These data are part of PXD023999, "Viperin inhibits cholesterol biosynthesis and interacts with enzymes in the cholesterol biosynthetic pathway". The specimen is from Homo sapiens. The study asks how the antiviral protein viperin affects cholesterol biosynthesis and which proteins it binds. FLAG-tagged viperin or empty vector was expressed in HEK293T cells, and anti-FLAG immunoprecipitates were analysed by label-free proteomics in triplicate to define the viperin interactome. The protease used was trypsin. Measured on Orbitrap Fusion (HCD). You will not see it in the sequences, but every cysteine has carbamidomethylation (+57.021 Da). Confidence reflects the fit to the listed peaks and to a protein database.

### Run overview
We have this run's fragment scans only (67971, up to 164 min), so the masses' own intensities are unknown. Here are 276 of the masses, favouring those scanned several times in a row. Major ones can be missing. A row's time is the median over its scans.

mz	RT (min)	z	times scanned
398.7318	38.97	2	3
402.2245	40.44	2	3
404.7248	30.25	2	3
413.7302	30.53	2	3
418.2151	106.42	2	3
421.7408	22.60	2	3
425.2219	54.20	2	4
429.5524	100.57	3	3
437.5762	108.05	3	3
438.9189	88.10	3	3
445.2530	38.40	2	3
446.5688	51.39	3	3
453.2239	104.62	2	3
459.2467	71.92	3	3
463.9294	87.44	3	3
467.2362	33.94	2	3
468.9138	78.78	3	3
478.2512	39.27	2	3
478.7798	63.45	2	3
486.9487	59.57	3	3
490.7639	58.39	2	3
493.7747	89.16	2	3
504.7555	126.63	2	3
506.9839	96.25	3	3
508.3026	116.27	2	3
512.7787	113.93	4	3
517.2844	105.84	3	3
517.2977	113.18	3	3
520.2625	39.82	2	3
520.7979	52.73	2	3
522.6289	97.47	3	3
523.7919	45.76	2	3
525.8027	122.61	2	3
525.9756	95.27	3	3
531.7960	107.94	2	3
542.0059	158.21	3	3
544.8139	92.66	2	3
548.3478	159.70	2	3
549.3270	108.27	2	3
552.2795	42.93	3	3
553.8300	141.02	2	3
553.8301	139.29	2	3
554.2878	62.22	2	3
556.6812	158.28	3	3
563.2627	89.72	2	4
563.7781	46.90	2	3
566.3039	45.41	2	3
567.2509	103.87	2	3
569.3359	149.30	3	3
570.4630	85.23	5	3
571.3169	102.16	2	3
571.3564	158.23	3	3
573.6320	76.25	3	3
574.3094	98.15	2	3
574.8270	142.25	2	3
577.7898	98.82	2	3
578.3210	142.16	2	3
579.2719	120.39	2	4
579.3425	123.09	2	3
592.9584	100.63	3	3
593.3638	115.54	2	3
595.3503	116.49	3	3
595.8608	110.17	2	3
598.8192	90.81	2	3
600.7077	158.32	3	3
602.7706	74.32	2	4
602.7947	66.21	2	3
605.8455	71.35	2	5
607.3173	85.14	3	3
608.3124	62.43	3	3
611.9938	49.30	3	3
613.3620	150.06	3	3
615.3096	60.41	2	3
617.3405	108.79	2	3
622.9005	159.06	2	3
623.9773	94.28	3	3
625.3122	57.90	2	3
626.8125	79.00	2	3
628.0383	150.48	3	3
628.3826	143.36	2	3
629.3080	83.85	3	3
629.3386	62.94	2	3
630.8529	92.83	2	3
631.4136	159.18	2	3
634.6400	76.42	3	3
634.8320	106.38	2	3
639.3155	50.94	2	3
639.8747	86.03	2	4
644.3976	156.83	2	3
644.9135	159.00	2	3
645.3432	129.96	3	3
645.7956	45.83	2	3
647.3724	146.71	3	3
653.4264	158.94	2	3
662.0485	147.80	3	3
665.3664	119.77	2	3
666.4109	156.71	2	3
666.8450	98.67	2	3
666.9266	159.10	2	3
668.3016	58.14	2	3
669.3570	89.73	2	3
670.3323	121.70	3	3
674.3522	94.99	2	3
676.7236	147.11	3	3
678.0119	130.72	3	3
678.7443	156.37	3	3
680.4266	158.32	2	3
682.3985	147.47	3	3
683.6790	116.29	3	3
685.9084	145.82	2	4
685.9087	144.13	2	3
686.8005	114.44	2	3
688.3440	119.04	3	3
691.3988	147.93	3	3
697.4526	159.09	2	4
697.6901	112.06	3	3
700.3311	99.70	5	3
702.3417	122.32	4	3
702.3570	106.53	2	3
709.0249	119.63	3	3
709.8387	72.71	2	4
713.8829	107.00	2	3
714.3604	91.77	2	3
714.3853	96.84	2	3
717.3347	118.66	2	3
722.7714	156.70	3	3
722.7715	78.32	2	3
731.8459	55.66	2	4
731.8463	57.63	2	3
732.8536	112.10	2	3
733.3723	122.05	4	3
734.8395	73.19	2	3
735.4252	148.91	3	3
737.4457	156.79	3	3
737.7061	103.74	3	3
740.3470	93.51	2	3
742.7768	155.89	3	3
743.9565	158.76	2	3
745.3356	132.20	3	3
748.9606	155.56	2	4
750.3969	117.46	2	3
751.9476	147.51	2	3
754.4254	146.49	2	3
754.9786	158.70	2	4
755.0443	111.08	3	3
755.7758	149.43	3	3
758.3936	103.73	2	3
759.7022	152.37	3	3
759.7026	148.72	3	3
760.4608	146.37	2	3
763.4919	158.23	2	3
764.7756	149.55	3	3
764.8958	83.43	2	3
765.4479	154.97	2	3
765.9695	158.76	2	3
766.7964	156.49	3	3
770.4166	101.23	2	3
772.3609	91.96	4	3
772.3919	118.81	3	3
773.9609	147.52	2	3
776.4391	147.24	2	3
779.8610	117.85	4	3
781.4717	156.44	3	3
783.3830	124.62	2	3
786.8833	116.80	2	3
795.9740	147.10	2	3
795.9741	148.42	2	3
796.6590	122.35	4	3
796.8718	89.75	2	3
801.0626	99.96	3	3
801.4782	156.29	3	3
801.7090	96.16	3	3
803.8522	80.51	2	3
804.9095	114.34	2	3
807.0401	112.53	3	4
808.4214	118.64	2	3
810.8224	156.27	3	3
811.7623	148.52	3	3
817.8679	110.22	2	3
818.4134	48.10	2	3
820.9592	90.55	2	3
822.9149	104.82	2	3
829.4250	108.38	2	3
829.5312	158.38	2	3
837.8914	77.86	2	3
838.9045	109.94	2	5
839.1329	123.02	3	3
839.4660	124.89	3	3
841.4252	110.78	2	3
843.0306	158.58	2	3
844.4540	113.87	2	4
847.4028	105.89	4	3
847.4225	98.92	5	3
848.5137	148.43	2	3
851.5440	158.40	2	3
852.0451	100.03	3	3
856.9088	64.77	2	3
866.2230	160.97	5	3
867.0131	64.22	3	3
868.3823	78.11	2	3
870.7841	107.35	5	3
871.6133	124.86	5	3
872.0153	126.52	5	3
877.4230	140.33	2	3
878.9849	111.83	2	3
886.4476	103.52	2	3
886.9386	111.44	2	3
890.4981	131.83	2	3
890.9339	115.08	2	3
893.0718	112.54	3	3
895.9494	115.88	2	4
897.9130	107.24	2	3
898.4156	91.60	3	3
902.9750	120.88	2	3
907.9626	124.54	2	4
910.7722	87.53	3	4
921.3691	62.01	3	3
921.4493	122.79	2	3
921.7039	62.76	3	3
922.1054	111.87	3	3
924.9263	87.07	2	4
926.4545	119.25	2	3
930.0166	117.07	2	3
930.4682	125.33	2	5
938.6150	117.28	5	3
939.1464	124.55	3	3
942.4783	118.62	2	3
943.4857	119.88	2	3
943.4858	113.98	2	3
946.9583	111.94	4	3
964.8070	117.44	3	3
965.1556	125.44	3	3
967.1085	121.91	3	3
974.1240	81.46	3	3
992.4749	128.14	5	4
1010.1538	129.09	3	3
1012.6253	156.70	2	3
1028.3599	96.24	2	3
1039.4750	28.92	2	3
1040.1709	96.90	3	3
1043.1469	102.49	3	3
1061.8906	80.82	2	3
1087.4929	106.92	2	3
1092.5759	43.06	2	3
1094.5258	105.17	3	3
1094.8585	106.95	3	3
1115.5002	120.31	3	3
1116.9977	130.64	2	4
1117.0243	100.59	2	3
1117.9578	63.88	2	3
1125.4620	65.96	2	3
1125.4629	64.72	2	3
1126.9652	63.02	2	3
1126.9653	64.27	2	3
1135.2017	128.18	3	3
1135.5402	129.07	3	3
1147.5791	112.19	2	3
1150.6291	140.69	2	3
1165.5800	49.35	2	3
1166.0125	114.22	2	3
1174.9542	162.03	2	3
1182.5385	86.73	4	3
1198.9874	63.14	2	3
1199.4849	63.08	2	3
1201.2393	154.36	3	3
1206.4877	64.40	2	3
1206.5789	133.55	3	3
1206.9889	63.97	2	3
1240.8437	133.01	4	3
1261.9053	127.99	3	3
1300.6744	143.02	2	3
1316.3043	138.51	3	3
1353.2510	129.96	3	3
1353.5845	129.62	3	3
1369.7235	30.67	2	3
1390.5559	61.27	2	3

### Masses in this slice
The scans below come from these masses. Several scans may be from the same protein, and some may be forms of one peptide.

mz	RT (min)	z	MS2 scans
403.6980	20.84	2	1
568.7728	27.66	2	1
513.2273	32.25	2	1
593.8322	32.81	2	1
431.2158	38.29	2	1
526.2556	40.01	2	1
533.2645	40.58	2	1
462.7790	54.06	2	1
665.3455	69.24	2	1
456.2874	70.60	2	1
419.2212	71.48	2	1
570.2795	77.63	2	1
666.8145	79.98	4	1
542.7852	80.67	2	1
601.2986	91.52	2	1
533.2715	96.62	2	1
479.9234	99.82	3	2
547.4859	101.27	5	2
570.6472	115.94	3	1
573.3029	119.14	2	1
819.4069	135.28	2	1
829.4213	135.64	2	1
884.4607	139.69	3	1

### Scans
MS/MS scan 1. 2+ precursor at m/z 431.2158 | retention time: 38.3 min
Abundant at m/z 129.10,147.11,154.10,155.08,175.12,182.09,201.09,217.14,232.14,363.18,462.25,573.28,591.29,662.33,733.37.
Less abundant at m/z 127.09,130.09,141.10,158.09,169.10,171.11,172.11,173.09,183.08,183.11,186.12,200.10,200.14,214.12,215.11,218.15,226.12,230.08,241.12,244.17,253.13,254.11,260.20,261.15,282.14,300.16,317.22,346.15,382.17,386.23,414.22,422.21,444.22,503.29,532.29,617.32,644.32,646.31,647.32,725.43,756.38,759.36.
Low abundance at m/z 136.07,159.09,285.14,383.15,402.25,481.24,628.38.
Ranked matches:
1. QAAEVMGR - 99%
Peak identities: 158.09 y1-17 | 173.09 internal AE-28 | 175.12 y1 | 182.09 b2-18 | 183.08 b2-17 | 200.10 b2 | 201.09 internal AE | 215.11 y2-17 | 232.14 y2 | 253.13 b3-18 | 254.11 b3-17 | 282.14 internal AEV-18 | 300.16 internal AEV | 346.15 y3-17 | 363.18 y3 | 382.17 b4-18 | 383.15 b4-17 | 422.21 precursor-18(2+) | 462.25 y4 | 481.24 b5-18 | 573.28 y5-18 | 591.29 y5 | 644.32 y6-18 | 662.33 y6 | 733.37 y7

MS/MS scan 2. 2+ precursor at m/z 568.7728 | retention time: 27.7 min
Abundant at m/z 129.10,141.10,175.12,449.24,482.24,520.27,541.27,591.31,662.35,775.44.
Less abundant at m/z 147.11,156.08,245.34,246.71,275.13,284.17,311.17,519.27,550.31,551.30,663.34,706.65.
Ranked matches:
1. GGSCLAAAHHR - 99%
Peak identities: 175.12 y1 | 449.24 y3 | 520.27 y4 | 591.31 y5 | 662.35 y6 | 775.44 y7

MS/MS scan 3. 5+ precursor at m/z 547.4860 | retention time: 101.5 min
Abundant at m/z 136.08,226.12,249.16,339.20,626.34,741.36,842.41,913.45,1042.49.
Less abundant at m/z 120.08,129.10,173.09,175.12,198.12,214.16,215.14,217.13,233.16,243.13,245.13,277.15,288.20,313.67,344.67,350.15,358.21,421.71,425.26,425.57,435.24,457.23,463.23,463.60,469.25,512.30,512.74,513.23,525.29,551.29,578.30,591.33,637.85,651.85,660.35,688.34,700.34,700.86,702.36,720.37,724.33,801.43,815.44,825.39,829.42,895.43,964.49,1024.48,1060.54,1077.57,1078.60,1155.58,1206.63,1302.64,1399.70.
Ranked matches:
1. IYPQIPDHLKEPFLEATDNSHLR - 99%
Peak identities: 120.08 imm. F | 136.08 imm. Y | 173.09 internal AT | 175.12 y1 | 198.12 internal PQ-28 | 215.14 internal LE-28 | 217.13 internal PF-28 | 226.12 internal PQ | 243.13 internal LE | 245.13 internal PF | 249.16 a2 | 277.15 b2 | 288.20 y2 | 313.67 y5(2+) | 339.20 internal PQI | 350.15 internal PDH | 358.21 internal PFL | 421.71 y7(2+) | 425.26 y3 | 457.23 y8(2+) | 463.23 internal IPDH | 512.30 y4 | 512.74 y9-18(2+) | 513.23 y9-17(2+) | 551.29 internal PQIPD | 591.33 internal PDHLK | 626.34 y5 | 688.34 internal PQIPDH | 700.34 y12(2+) | 720.37 internal PDHLKE | 724.33 y6-17 | 741.36 y6 | 825.39 y7-17 | 842.41 y7 | 895.43 y8-18 | 913.45 y8 | 964.49 b8 | 1024.48 y9-18 | 1042.49 y9 | 1060.54 b9-17 | 1077.57 b9 | 1155.58 y10 | 1302.64 y11 | 1399.70 y12

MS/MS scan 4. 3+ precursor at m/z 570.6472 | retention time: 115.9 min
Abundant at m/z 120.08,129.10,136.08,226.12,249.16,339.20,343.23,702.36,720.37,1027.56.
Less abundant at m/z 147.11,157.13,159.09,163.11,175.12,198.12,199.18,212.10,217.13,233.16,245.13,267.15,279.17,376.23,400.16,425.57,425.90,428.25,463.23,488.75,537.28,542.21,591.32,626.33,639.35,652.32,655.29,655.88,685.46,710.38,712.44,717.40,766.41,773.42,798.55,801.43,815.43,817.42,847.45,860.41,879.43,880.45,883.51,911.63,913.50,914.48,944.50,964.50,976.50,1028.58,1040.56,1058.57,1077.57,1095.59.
Relative to scan 3, the neutral mass is about 1023.47 Da lighter. Recurring here: that scan's b8 and b9. Shifted by that mass: that scan's y11 to 279.17 (y2 here), y12 to 376.23 (y3 here).
Ranked matches:
1. IYPQIPDHLKEPFL - 85%
Peak identities: 120.08 imm. F | 136.08 imm. Y | 249.16 a2 | 279.17 y2 | 339.20 internal PQI | 376.23 y3 | 463.23 internal IPDH | 717.40 y12(2+) | 720.37 internal PDHLKE | 883.51 y7 | 964.50 b8 | 1077.57 b9 | 1095.59 y9

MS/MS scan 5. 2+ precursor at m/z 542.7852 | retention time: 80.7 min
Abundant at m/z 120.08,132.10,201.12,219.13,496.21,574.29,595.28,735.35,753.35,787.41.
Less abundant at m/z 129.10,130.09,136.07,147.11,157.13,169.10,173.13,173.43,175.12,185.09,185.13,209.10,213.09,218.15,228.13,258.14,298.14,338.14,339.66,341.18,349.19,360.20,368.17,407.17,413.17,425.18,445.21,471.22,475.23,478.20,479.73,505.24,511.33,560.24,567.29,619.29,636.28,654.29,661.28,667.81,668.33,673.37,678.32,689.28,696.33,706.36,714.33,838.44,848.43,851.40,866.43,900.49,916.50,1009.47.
Ranked matches:
1. AHESAVTGLSL - 99%
Peak identities: 132.10 y1 | 201.12 y2-18 | 209.10 b2 | 219.13 y2 | 258.14 internal SAV | 338.14 b3 | 339.66 b7-18(2+) | 368.17 b8-18(2+) | 407.17 b4-18 | 425.18 b4 | 478.20 b5-18 | 496.21 b5 | 567.29 a6 | 595.28 b6 | 668.33 a7 | 678.32 b7-18 | 696.33 b7 | 735.35 b8-18 | 753.35 b8 | 838.44 a9 | 848.43 b9-18 | 866.43 b9

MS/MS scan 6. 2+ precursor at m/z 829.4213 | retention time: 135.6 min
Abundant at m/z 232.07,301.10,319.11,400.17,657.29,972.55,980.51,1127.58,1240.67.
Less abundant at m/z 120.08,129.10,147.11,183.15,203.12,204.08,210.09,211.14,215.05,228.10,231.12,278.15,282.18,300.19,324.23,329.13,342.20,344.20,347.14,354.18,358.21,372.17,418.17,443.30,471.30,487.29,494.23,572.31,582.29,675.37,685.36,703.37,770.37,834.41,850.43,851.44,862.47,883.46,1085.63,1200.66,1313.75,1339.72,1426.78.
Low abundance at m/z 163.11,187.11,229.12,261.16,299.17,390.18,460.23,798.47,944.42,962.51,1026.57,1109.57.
Ranked matches:
1. ACSVIFPLIYSEMK - 99%
Peak identities: 120.08 imm. F | 129.10 y1-18 | 147.11 y1 | 183.15 internal PL-28 | 187.11 internal SV | 204.08 a2 | 211.14 internal PL | 232.07 b2 | 261.16 internal IF | 278.15 y2 | 282.18 internal SVI-18 | 300.19 internal SVI | 301.10 b3-18 | 319.11 b3 | 324.23 internal PLI | 329.13 internal CSV-18 | 347.14 internal CSV | 358.21 internal IFP | 390.18 a4 | 400.17 b4-18 | 418.17 b4 | 471.30 internal IFPL | 487.29 internal PLIY | 494.23 y4 | 657.29 y5 | 703.37 internal PLIYSE | 770.37 y6 | 883.46 y7 | 980.51 y8 | 1109.57 y9-18 | 1127.58 y9 | 1240.67 y10 | 1426.78 y12

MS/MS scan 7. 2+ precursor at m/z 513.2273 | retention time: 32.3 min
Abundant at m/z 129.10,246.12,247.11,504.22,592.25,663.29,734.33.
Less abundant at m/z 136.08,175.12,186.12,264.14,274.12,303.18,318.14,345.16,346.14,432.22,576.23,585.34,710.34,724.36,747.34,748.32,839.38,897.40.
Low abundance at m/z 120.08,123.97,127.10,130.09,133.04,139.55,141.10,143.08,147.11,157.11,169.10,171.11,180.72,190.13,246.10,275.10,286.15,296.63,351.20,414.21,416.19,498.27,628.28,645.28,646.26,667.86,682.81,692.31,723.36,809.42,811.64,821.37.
Ranked matches:
1. QYAACEQR - 99%
Peak identities: 133.04 imm. C(cam) | 136.08 imm. Y | 143.08 internal AA | 157.11 y1-18 | 175.12 y1 | 264.14 a2 | 274.12 b2-18 | 275.10 b2-17 | 286.15 y2-17 | 296.63 y4(2+) | 303.18 y2 | 345.16 b3-18 | 346.14 b3-17 | 414.21 y3-18 | 416.19 b4-18 | 432.22 y3 | 504.22 precursor-18(2+) | 576.23 b5-18 | 592.25 y4 | 645.28 y5-18 | 646.26 y5-17 | 663.29 y5 | 734.33 y6 | 897.40 y7

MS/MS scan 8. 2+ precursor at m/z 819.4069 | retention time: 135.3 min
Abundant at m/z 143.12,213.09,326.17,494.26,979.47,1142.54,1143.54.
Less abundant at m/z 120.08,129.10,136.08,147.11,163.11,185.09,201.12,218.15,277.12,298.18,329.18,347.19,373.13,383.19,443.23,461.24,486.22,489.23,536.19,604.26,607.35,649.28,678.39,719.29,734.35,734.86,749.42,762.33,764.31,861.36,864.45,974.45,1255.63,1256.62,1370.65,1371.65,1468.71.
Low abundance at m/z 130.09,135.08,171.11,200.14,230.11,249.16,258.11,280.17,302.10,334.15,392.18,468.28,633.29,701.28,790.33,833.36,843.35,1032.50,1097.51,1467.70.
Ranked matches:
1. GIPDLYDDAAIFEAK - 99%
Peak identities: 120.08 imm. F | 129.10 y1-18 | 130.09 y1-17 | 136.08 imm. Y | 143.12 a2 | 147.11 y1 | 171.11 b2 | 185.09 internal PD-28 | 200.14 y2-18 | 201.12 y2-17 | 213.09 internal PD | 218.15 y2 | 258.11 internal DAA | 277.12 internal FE | 302.10 internal DDA | 326.17 internal IPD | 329.18 y3-18 | 347.19 y3 | 373.13 internal DDAA | 383.19 b4 | 392.18 internal DLY | 461.24 internal AIFE | 489.23 internal PDLY | 494.26 y4 | 604.26 internal PDLYD | 607.35 y5 | 678.39 y6 | 719.29 internal PDLYDD | 734.35 y13(2+) | 734.86 y13(2+) M+1 | 749.42 y7 | 864.45 y8 | 979.47 y9 | 1142.54 y10 | 1143.54 y10 M+1 | 1255.63 y11 | 1256.62 y11 M+1 | 1370.65 y12 | 1371.65 y12 M+1 | 1467.70 y13

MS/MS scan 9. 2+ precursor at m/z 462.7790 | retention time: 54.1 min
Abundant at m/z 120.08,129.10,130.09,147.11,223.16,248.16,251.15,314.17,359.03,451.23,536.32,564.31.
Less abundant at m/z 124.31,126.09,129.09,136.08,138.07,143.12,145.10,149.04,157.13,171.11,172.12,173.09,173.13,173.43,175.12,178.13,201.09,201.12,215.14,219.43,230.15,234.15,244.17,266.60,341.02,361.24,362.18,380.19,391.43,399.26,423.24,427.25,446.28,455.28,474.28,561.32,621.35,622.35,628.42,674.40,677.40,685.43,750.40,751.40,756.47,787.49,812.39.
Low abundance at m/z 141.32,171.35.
Ranked matches:
1. HLEAILTK - 99%
Peak identities: 129.10 y1-18 | 130.09 y1-17 | 147.11 y1 | 173.09 internal EA-28 | 201.09 internal EA | 215.14 internal LT | 223.16 a2 | 230.15 y2-18 | 248.16 y2 | 251.15 b2 | 314.17 internal LEA | 361.24 y3 | 362.18 b3-18 | 380.19 b3 | 399.26 internal AILT | 423.24 a4 | 427.25 internal LEAI | 451.23 b4 | 536.32 a5 | 564.31 b5 | 674.40 y6 | 677.40 b6 | 787.49 y7

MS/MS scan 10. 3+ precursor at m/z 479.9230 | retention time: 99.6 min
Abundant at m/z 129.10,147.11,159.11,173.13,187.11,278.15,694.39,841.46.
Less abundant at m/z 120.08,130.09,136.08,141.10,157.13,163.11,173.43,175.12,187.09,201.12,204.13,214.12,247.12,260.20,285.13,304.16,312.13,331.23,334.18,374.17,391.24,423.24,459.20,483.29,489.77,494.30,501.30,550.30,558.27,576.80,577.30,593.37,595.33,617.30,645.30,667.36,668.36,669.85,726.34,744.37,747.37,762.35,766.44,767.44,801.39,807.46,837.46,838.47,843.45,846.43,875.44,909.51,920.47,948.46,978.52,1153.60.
Ranked matches:
1. VSVSSHFVGFLMK - 99%
Peak identities: 120.08 imm. F | 129.10 y1-18 | 130.09 y1-17 | 147.11 y1 | 159.11 a2 | 187.11 b2 | 278.15 y2 | 304.16 internal FVG | 312.13 internal SSH | 391.24 y3 | 459.20 internal SSHF | 489.77 y8(2+) | 576.80 y10(2+) | 577.30 y10(2+) M+1 | 595.33 y5 | 669.85 y12(2+) | 694.39 y6 | 744.37 b7 | 841.46 y7 | 978.52 y8

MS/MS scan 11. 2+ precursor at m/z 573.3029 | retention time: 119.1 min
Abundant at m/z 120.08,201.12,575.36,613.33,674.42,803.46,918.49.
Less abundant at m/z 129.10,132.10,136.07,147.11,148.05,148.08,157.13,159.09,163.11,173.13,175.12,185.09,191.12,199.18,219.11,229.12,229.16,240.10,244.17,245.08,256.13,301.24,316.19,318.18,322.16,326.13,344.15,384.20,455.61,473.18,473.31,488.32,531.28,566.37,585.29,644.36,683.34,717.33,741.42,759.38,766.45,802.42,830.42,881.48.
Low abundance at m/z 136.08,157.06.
Ranked matches:
1. FVHFIDAPSL - 99%
Peak identities: 120.08 imm. F | 132.10 y1 | 201.12 y2-18 | 256.13 internal APS | 316.19 y3 | 384.20 b3 | 531.28 b4 | 644.36 b5 | 759.38 b6 | 802.42 a7 | 830.42 b7

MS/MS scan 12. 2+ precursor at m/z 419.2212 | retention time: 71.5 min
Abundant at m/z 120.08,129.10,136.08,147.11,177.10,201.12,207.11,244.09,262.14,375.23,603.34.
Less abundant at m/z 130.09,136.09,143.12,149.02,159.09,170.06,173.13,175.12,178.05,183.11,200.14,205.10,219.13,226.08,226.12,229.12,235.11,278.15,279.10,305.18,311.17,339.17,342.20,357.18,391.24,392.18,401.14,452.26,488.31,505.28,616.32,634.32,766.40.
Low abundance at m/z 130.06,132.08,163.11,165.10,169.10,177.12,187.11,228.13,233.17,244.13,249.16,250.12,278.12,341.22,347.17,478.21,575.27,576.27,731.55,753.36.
Ranked matches:
1. AYDLLDK - 99%
Peak identities: 129.10 y1-18 | 130.09 y1-17 | 136.08 imm. Y | 147.11 y1 | 207.11 a2 | 235.11 b2 | 244.13 y2-18 | 262.14 y2 | 342.20 internal DLL | 375.23 y3 | 392.18 internal YDL | 488.31 y4 | 603.34 y5 | 766.40 y6

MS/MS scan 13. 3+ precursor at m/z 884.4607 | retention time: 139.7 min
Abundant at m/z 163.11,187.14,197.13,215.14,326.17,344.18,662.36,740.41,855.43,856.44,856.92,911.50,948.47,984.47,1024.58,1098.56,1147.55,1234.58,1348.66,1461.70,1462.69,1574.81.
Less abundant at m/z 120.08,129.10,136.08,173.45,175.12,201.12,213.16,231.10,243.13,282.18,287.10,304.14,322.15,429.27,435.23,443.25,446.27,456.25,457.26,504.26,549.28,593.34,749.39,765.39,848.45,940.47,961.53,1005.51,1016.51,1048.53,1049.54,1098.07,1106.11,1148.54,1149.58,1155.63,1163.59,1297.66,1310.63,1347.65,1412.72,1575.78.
Ranked matches:
1. LTEIVSLPSHLNISYEDFFSALR - 99%
Peak identities: 120.08 imm. F | 136.08 imm. Y | 175.12 y1 | 187.14 a2 | 197.13 b2-18 | 201.12 internal SL | 213.16 internal IV | 215.14 b2 | 231.10 internal TE | 243.13 internal EI | 304.14 internal PSH-18 | 322.15 internal PSH | 326.17 b3-18 | 344.18 b3 | 429.27 a4 | 435.23 internal LPSH | 443.25 internal TEIV | 446.27 y4 | 457.26 b4 | 549.28 internal PSHLN | 593.34 y5 | 662.36 internal PSHLNI | 740.41 y6 | 855.43 y7 | 856.44 y14(2+) | 948.47 y16(2+) | 984.47 y8 | 1048.53 y18(2+) | 1098.07 y19(2+) | 1098.56 y19(2+) M+1 | 1147.55 y9 | 1234.58 y10 | 1347.65 y11 | 1348.66 y11 M+1 | 1461.70 y12 | 1462.69 y12 M+1 | 1574.81 y13

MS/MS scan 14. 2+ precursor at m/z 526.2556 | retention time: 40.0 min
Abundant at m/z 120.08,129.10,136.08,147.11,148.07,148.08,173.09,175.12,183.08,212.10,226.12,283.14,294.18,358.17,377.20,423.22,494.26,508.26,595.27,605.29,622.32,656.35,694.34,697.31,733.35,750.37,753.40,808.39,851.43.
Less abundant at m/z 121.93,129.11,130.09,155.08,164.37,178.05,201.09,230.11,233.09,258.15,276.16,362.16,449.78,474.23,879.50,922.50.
Ranked matches:
1. EATQQAFEK - 99%
Peak identities: 120.08 imm. F | 129.10 y1-18 | 130.09 y1-17 | 147.11 y1 | 173.09 a2 | 183.08 b2-18 | 201.09 b2 | 258.15 y2-18 | 276.16 y2 | 358.17 internal TQQ | 423.22 y3 | 494.26 y4 | 605.29 y5-17 | 622.32 y5 | 733.35 y6-17 | 750.37 y6 | 851.43 y7

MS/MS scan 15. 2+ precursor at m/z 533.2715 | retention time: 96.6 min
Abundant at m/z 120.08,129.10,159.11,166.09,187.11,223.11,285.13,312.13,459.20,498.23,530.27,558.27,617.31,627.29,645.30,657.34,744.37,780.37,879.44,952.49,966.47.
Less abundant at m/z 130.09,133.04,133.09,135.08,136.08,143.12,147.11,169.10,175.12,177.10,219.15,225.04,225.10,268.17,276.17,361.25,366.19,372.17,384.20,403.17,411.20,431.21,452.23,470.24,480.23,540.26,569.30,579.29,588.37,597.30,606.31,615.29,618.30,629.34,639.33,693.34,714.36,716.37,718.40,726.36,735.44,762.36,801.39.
Against scan 10, the neutral mass is about 372.22 Da lighter. Recurring here: scan 10's b2 and b7. Shifted by that mass: scan 10's y5 to 223.11 (y2 here), y8 to 606.31 (y5 here).
Ranked matches:
1. VSVSSHFVGF - 99%
Peak identities: 120.08 imm. F | 159.11 a2 | 166.09 y1 | 169.10 b2-18 | 187.11 b2 | 223.11 y2 | 268.17 b3-18 | 312.13 internal SSH | 372.17 internal SHF | 384.20 internal HFV | 411.20 internal VSSH | 459.20 internal SSHF | 569.30 a6 | 579.29 b6-18 | 597.30 b6 | 606.31 y5 | 693.34 y6 | 716.37 a7 | 726.36 b7-18 | 744.37 b7 | 762.36 y7-18 | 780.37 y7 | 879.44 y8 | 966.47 y9

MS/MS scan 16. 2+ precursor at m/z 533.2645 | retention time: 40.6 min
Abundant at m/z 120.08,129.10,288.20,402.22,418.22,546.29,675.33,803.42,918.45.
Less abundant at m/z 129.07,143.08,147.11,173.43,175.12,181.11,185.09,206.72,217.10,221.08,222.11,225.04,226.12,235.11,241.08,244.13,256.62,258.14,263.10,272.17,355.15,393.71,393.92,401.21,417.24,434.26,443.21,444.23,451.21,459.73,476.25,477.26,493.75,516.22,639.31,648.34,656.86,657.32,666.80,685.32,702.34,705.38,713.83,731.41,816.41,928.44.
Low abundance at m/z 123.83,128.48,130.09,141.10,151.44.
Ranked matches:
1. FDKEEEIR - 99%
Peak identities: 120.08 imm. F | 175.12 y1 | 235.11 a2 | 244.13 internal DK | 258.14 internal KE | 263.10 b2 | 288.20 y2 | 393.71 y6-17(2+) | 402.22 y6(2+) | 417.24 y3 | 451.21 y7-17(2+) | 459.73 y7(2+) | 546.29 y4 | 657.32 y5-18 | 675.33 y5 | 803.42 y6 | 918.45 y7

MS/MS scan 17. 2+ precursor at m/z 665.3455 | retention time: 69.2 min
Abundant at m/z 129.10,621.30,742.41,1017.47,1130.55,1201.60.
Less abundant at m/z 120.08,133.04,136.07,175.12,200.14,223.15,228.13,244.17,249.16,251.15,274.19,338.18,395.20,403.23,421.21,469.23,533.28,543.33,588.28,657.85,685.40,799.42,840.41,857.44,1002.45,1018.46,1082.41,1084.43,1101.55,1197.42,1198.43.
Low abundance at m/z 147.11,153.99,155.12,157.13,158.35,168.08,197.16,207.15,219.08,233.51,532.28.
Ranked matches:
1. KALCDPLEEVR - 99%
Peak identities: 133.04 imm. C(cam) | 175.12 y1 | 200.14 b2 | 274.19 y2 | 403.23 y3 | 469.23 internal PLEE | 532.28 y4 | 588.28 b5 | 742.41 y6 | 840.41 y7-17 | 857.44 y7 | 1017.47 y8 | 1130.55 y9 | 1201.60 y10

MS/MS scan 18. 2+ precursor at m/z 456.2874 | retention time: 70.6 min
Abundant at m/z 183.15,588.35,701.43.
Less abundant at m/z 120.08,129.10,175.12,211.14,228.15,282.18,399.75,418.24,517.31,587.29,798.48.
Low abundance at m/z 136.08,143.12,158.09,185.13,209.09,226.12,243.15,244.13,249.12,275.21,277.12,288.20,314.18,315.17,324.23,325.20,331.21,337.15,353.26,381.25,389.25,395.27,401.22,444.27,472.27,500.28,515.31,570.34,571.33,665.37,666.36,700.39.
Ranked matches:
1. IPIAVSGVR - 99%
Peak identities: 158.09 y1-17 | 175.12 y1 | 183.15 a2 | 185.13 internal IA | 211.14 b2 | 226.12 internal VSG-18 | 244.13 internal VSG | 282.18 internal PIA | 314.18 y3-17 | 315.17 internal AVSG | 324.23 b3 | 331.21 y3 | 381.25 internal PIAV | 395.27 b4 | 399.75 y8(2+) | 401.22 y4-17 | 418.24 y4 | 500.28 y5-17 | 517.31 y5 | 570.34 y6-18 | 588.35 y6 | 701.43 y7 | 798.48 y8
Another precursor seems to contribute: RAPFDLFENKK, charge 3, m/z 455.58; its peaks: 228.15 b2 | 275.21 y2 | 325.20 b3 | 389.25 y3 | 472.27 b4 | 587.29 b5 | 665.37 y5

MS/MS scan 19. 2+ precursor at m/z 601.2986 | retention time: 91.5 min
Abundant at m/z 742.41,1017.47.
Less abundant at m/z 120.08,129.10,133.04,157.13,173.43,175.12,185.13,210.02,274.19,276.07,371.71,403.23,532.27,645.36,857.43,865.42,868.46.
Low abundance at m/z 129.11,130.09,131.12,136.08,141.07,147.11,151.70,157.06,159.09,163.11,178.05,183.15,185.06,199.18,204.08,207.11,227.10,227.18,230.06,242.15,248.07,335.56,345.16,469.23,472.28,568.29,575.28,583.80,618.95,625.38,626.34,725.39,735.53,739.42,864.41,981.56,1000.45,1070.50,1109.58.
Relative to scan 17, this peptide measures about 128.09 Da lighter. Recurring here: that scan's y1, y2, y3, y4, y6, y7 and y8.
Ranked matches:
1. ALCDPLEEVR - 99%
Peak identities: 133.04 imm. C(cam) | 157.13 a2 | 175.12 y1 | 185.13 b2 | 248.07 internal CD-28 | 274.19 y2 | 276.07 internal CD | 345.16 b3 | 371.71 y6(2+) | 403.23 y3 | 469.23 internal PLEE | 532.27 y4 | 645.36 y5 | 725.39 y6-17 | 742.41 y6 | 857.43 y7 | 1000.45 y8-17 | 1017.47 y8

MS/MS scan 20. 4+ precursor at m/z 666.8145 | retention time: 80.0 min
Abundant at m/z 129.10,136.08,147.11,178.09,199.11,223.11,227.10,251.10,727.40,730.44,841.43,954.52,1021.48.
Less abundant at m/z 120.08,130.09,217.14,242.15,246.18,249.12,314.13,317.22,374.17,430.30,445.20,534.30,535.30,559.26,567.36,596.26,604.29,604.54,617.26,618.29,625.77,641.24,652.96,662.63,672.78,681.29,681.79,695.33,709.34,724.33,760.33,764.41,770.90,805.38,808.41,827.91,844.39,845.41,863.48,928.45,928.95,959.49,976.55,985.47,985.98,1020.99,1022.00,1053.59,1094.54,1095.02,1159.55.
Ranked matches:
1. YSPEFANSNDKDDQVLNCHLAVK - 99%
Peak identities: 120.08 imm. F | 129.10 y1-18 | 130.09 y1-17 | 136.08 imm. Y | 147.11 y1 | 199.11 internal PE-28 | 223.11 a2 | 227.10 internal PE | 246.18 y2 | 251.10 b2 | 314.13 internal SPE | 317.22 y3 | 374.17 internal PEF | 430.30 y4 | 445.20 internal SNDK | 567.36 y5 | 604.29 y21(4+) | 604.54 y21(4+) M+1 | 727.40 y6 | 805.38 y21(3+) | 827.91 y14(2+) | 841.43 y7 | 928.45 y16(2+) | 928.95 y16(2+) M+1 | 954.52 y8 | 985.47 y17(2+) | 985.98 y17(2+) M+1 | 1020.99 y18(2+) | 1053.59 y9 | 1094.54 y19(2+)

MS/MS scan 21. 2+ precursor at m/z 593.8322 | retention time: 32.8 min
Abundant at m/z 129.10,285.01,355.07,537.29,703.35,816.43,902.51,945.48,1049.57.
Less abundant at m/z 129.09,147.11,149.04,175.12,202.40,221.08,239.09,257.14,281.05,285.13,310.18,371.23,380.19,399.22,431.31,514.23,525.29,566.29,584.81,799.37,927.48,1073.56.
Ranked matches:
1. IKELHQQYK - 99%
Peak identities: 129.10 y1-18 | 147.11 y1 | 310.18 y2 | 371.23 b3 | 380.19 internal ELH | 537.29 y8(2+) | 566.29 y4 | 703.35 y5 | 816.43 y6 | 927.48 y7-18 | 945.48 y7

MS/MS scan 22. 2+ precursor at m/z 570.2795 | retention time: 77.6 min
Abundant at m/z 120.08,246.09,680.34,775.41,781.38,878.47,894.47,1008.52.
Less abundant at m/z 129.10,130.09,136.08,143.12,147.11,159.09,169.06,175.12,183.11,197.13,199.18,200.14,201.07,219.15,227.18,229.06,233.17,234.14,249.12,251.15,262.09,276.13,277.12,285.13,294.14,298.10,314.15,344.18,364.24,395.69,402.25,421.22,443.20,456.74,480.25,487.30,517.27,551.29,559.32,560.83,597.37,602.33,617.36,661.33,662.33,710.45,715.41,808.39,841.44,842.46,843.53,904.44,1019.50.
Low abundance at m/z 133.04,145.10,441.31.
Ranked matches:
1. MNITYDNLR - 99%
Peak identities: 136.08 imm. Y | 175.12 y1 | 229.06 b2-17 | 246.09 b2 | 402.25 y3 | 443.20 b4-17 | 517.27 y4 | 662.33 y5-18 | 680.34 y5 | 781.38 y6 | 894.47 y7 | 1008.52 y8

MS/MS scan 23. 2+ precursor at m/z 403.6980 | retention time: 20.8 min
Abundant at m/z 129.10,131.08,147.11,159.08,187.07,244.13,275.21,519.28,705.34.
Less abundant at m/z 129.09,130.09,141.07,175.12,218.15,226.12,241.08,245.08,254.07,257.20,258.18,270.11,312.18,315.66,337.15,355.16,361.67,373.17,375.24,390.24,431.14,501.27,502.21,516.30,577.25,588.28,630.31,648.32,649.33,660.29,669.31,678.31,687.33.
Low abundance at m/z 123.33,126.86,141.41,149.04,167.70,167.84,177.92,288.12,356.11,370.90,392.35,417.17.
Ranked matches:
1. TGEEDKK - 99%
Peak identities: 129.10 y1-18 | 130.09 y1-17 | 131.08 a2 | 141.07 b2-18 | 147.11 y1 | 159.08 b2 | 187.07 internal GE | 244.13 internal DK | 245.08 internal ED | 257.20 y2-18 | 258.18 y2-17 | 270.11 b3-18 | 275.21 y2 | 288.12 b3 | 315.66 y5-18(2+) | 355.16 internal EDK-18 | 373.17 internal EDK | 390.24 y3 | 501.27 y4-18 | 519.28 y4 | 630.31 y5-18 | 648.32 y5 | 660.29 b6 | 687.33 y6-18 | 705.34 y6

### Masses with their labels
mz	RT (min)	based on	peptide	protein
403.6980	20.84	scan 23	TGEEDKK	SMAP
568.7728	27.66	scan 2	GGSCLAAAHHR	NUS1
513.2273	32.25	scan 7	QYAACEQR	NUS1
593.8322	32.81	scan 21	IKELHQQYK	KDM1A
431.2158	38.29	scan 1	QAAEVMGR	GCN1
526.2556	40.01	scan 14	EATQQAFEK	LTN1
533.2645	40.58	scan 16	FDKEEEIR	GCN1
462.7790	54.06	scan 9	HLEAILTK	HEATR1
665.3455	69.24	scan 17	KALCDPLEEVR	GCN1
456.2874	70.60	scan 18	IPIAVSGVR	GCN1
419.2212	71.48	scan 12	AYDLLDK	HEATR1 (or a close relative)
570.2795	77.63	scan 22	MNITYDNLR	LTN1
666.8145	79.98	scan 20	YSPEFANSNDKDDQVLNCHLAVK	NUS1
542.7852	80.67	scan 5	AHESAVTGLSL	PRPF19
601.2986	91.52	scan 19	ALCDPLEEVR	GCN1
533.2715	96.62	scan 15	VSVSSHFVGF	SQLE
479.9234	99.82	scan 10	VSVSSHFVGFLMK	SQLE
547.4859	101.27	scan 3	IYPQIPDHLKEPFLEATDNSHLR	SQLE
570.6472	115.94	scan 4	IYPQIPDHLKEPFL	SQLE
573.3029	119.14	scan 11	FVHFIDAPSL	GCN1
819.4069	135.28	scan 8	GIPDLYDDAAIFEAK	SQLE
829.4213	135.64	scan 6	ACSVIFPLIYSEMK	SQLE
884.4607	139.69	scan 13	LTEIVSLPSHLNISYEDFFSALR	NUS1

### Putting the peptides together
- Scans 1, 11, 16, 17, 18 and 19: 6 peptides of Stalled ribosome sensor GCN1 (GCN1, Q92616). These scans cover residues 1135-1142, 1193-1200, 1604-1613, 2012-2022 and 2522-2530 of its 2671 residues.
- Scans 2, 7, 13 and 20: 4 peptides of Dehydrodolichyl diphosphate synthase complex subunit NUS1 (NUS1, Q96E22). These scans cover residues 74-84, 167-189 and 260-290 of its 293 residues.
- Scans 3, 4, 6, 8, 10 and 15: 6 peptides of Squalene monooxygenase (SQLE, Q14534). These scans cover residues 300-312, 364-386, 437-451 and 557-570 of its 574 residues.
- Scans 9 and 12: 2 peptides of HEAT repeat-containing protein 1 (HEATR1, Q9H583). These scans cover residues 378-385 and 1584-1590 of its 2144 residues. 1 of the peptides could also come from a close relative.
- Scans 14 and 22: 2 peptides of E3 ubiquitin-protein ligase listerin (LTN1, O94822). These scans cover residues 123-131 and 1057-1065 of its 1766 residues.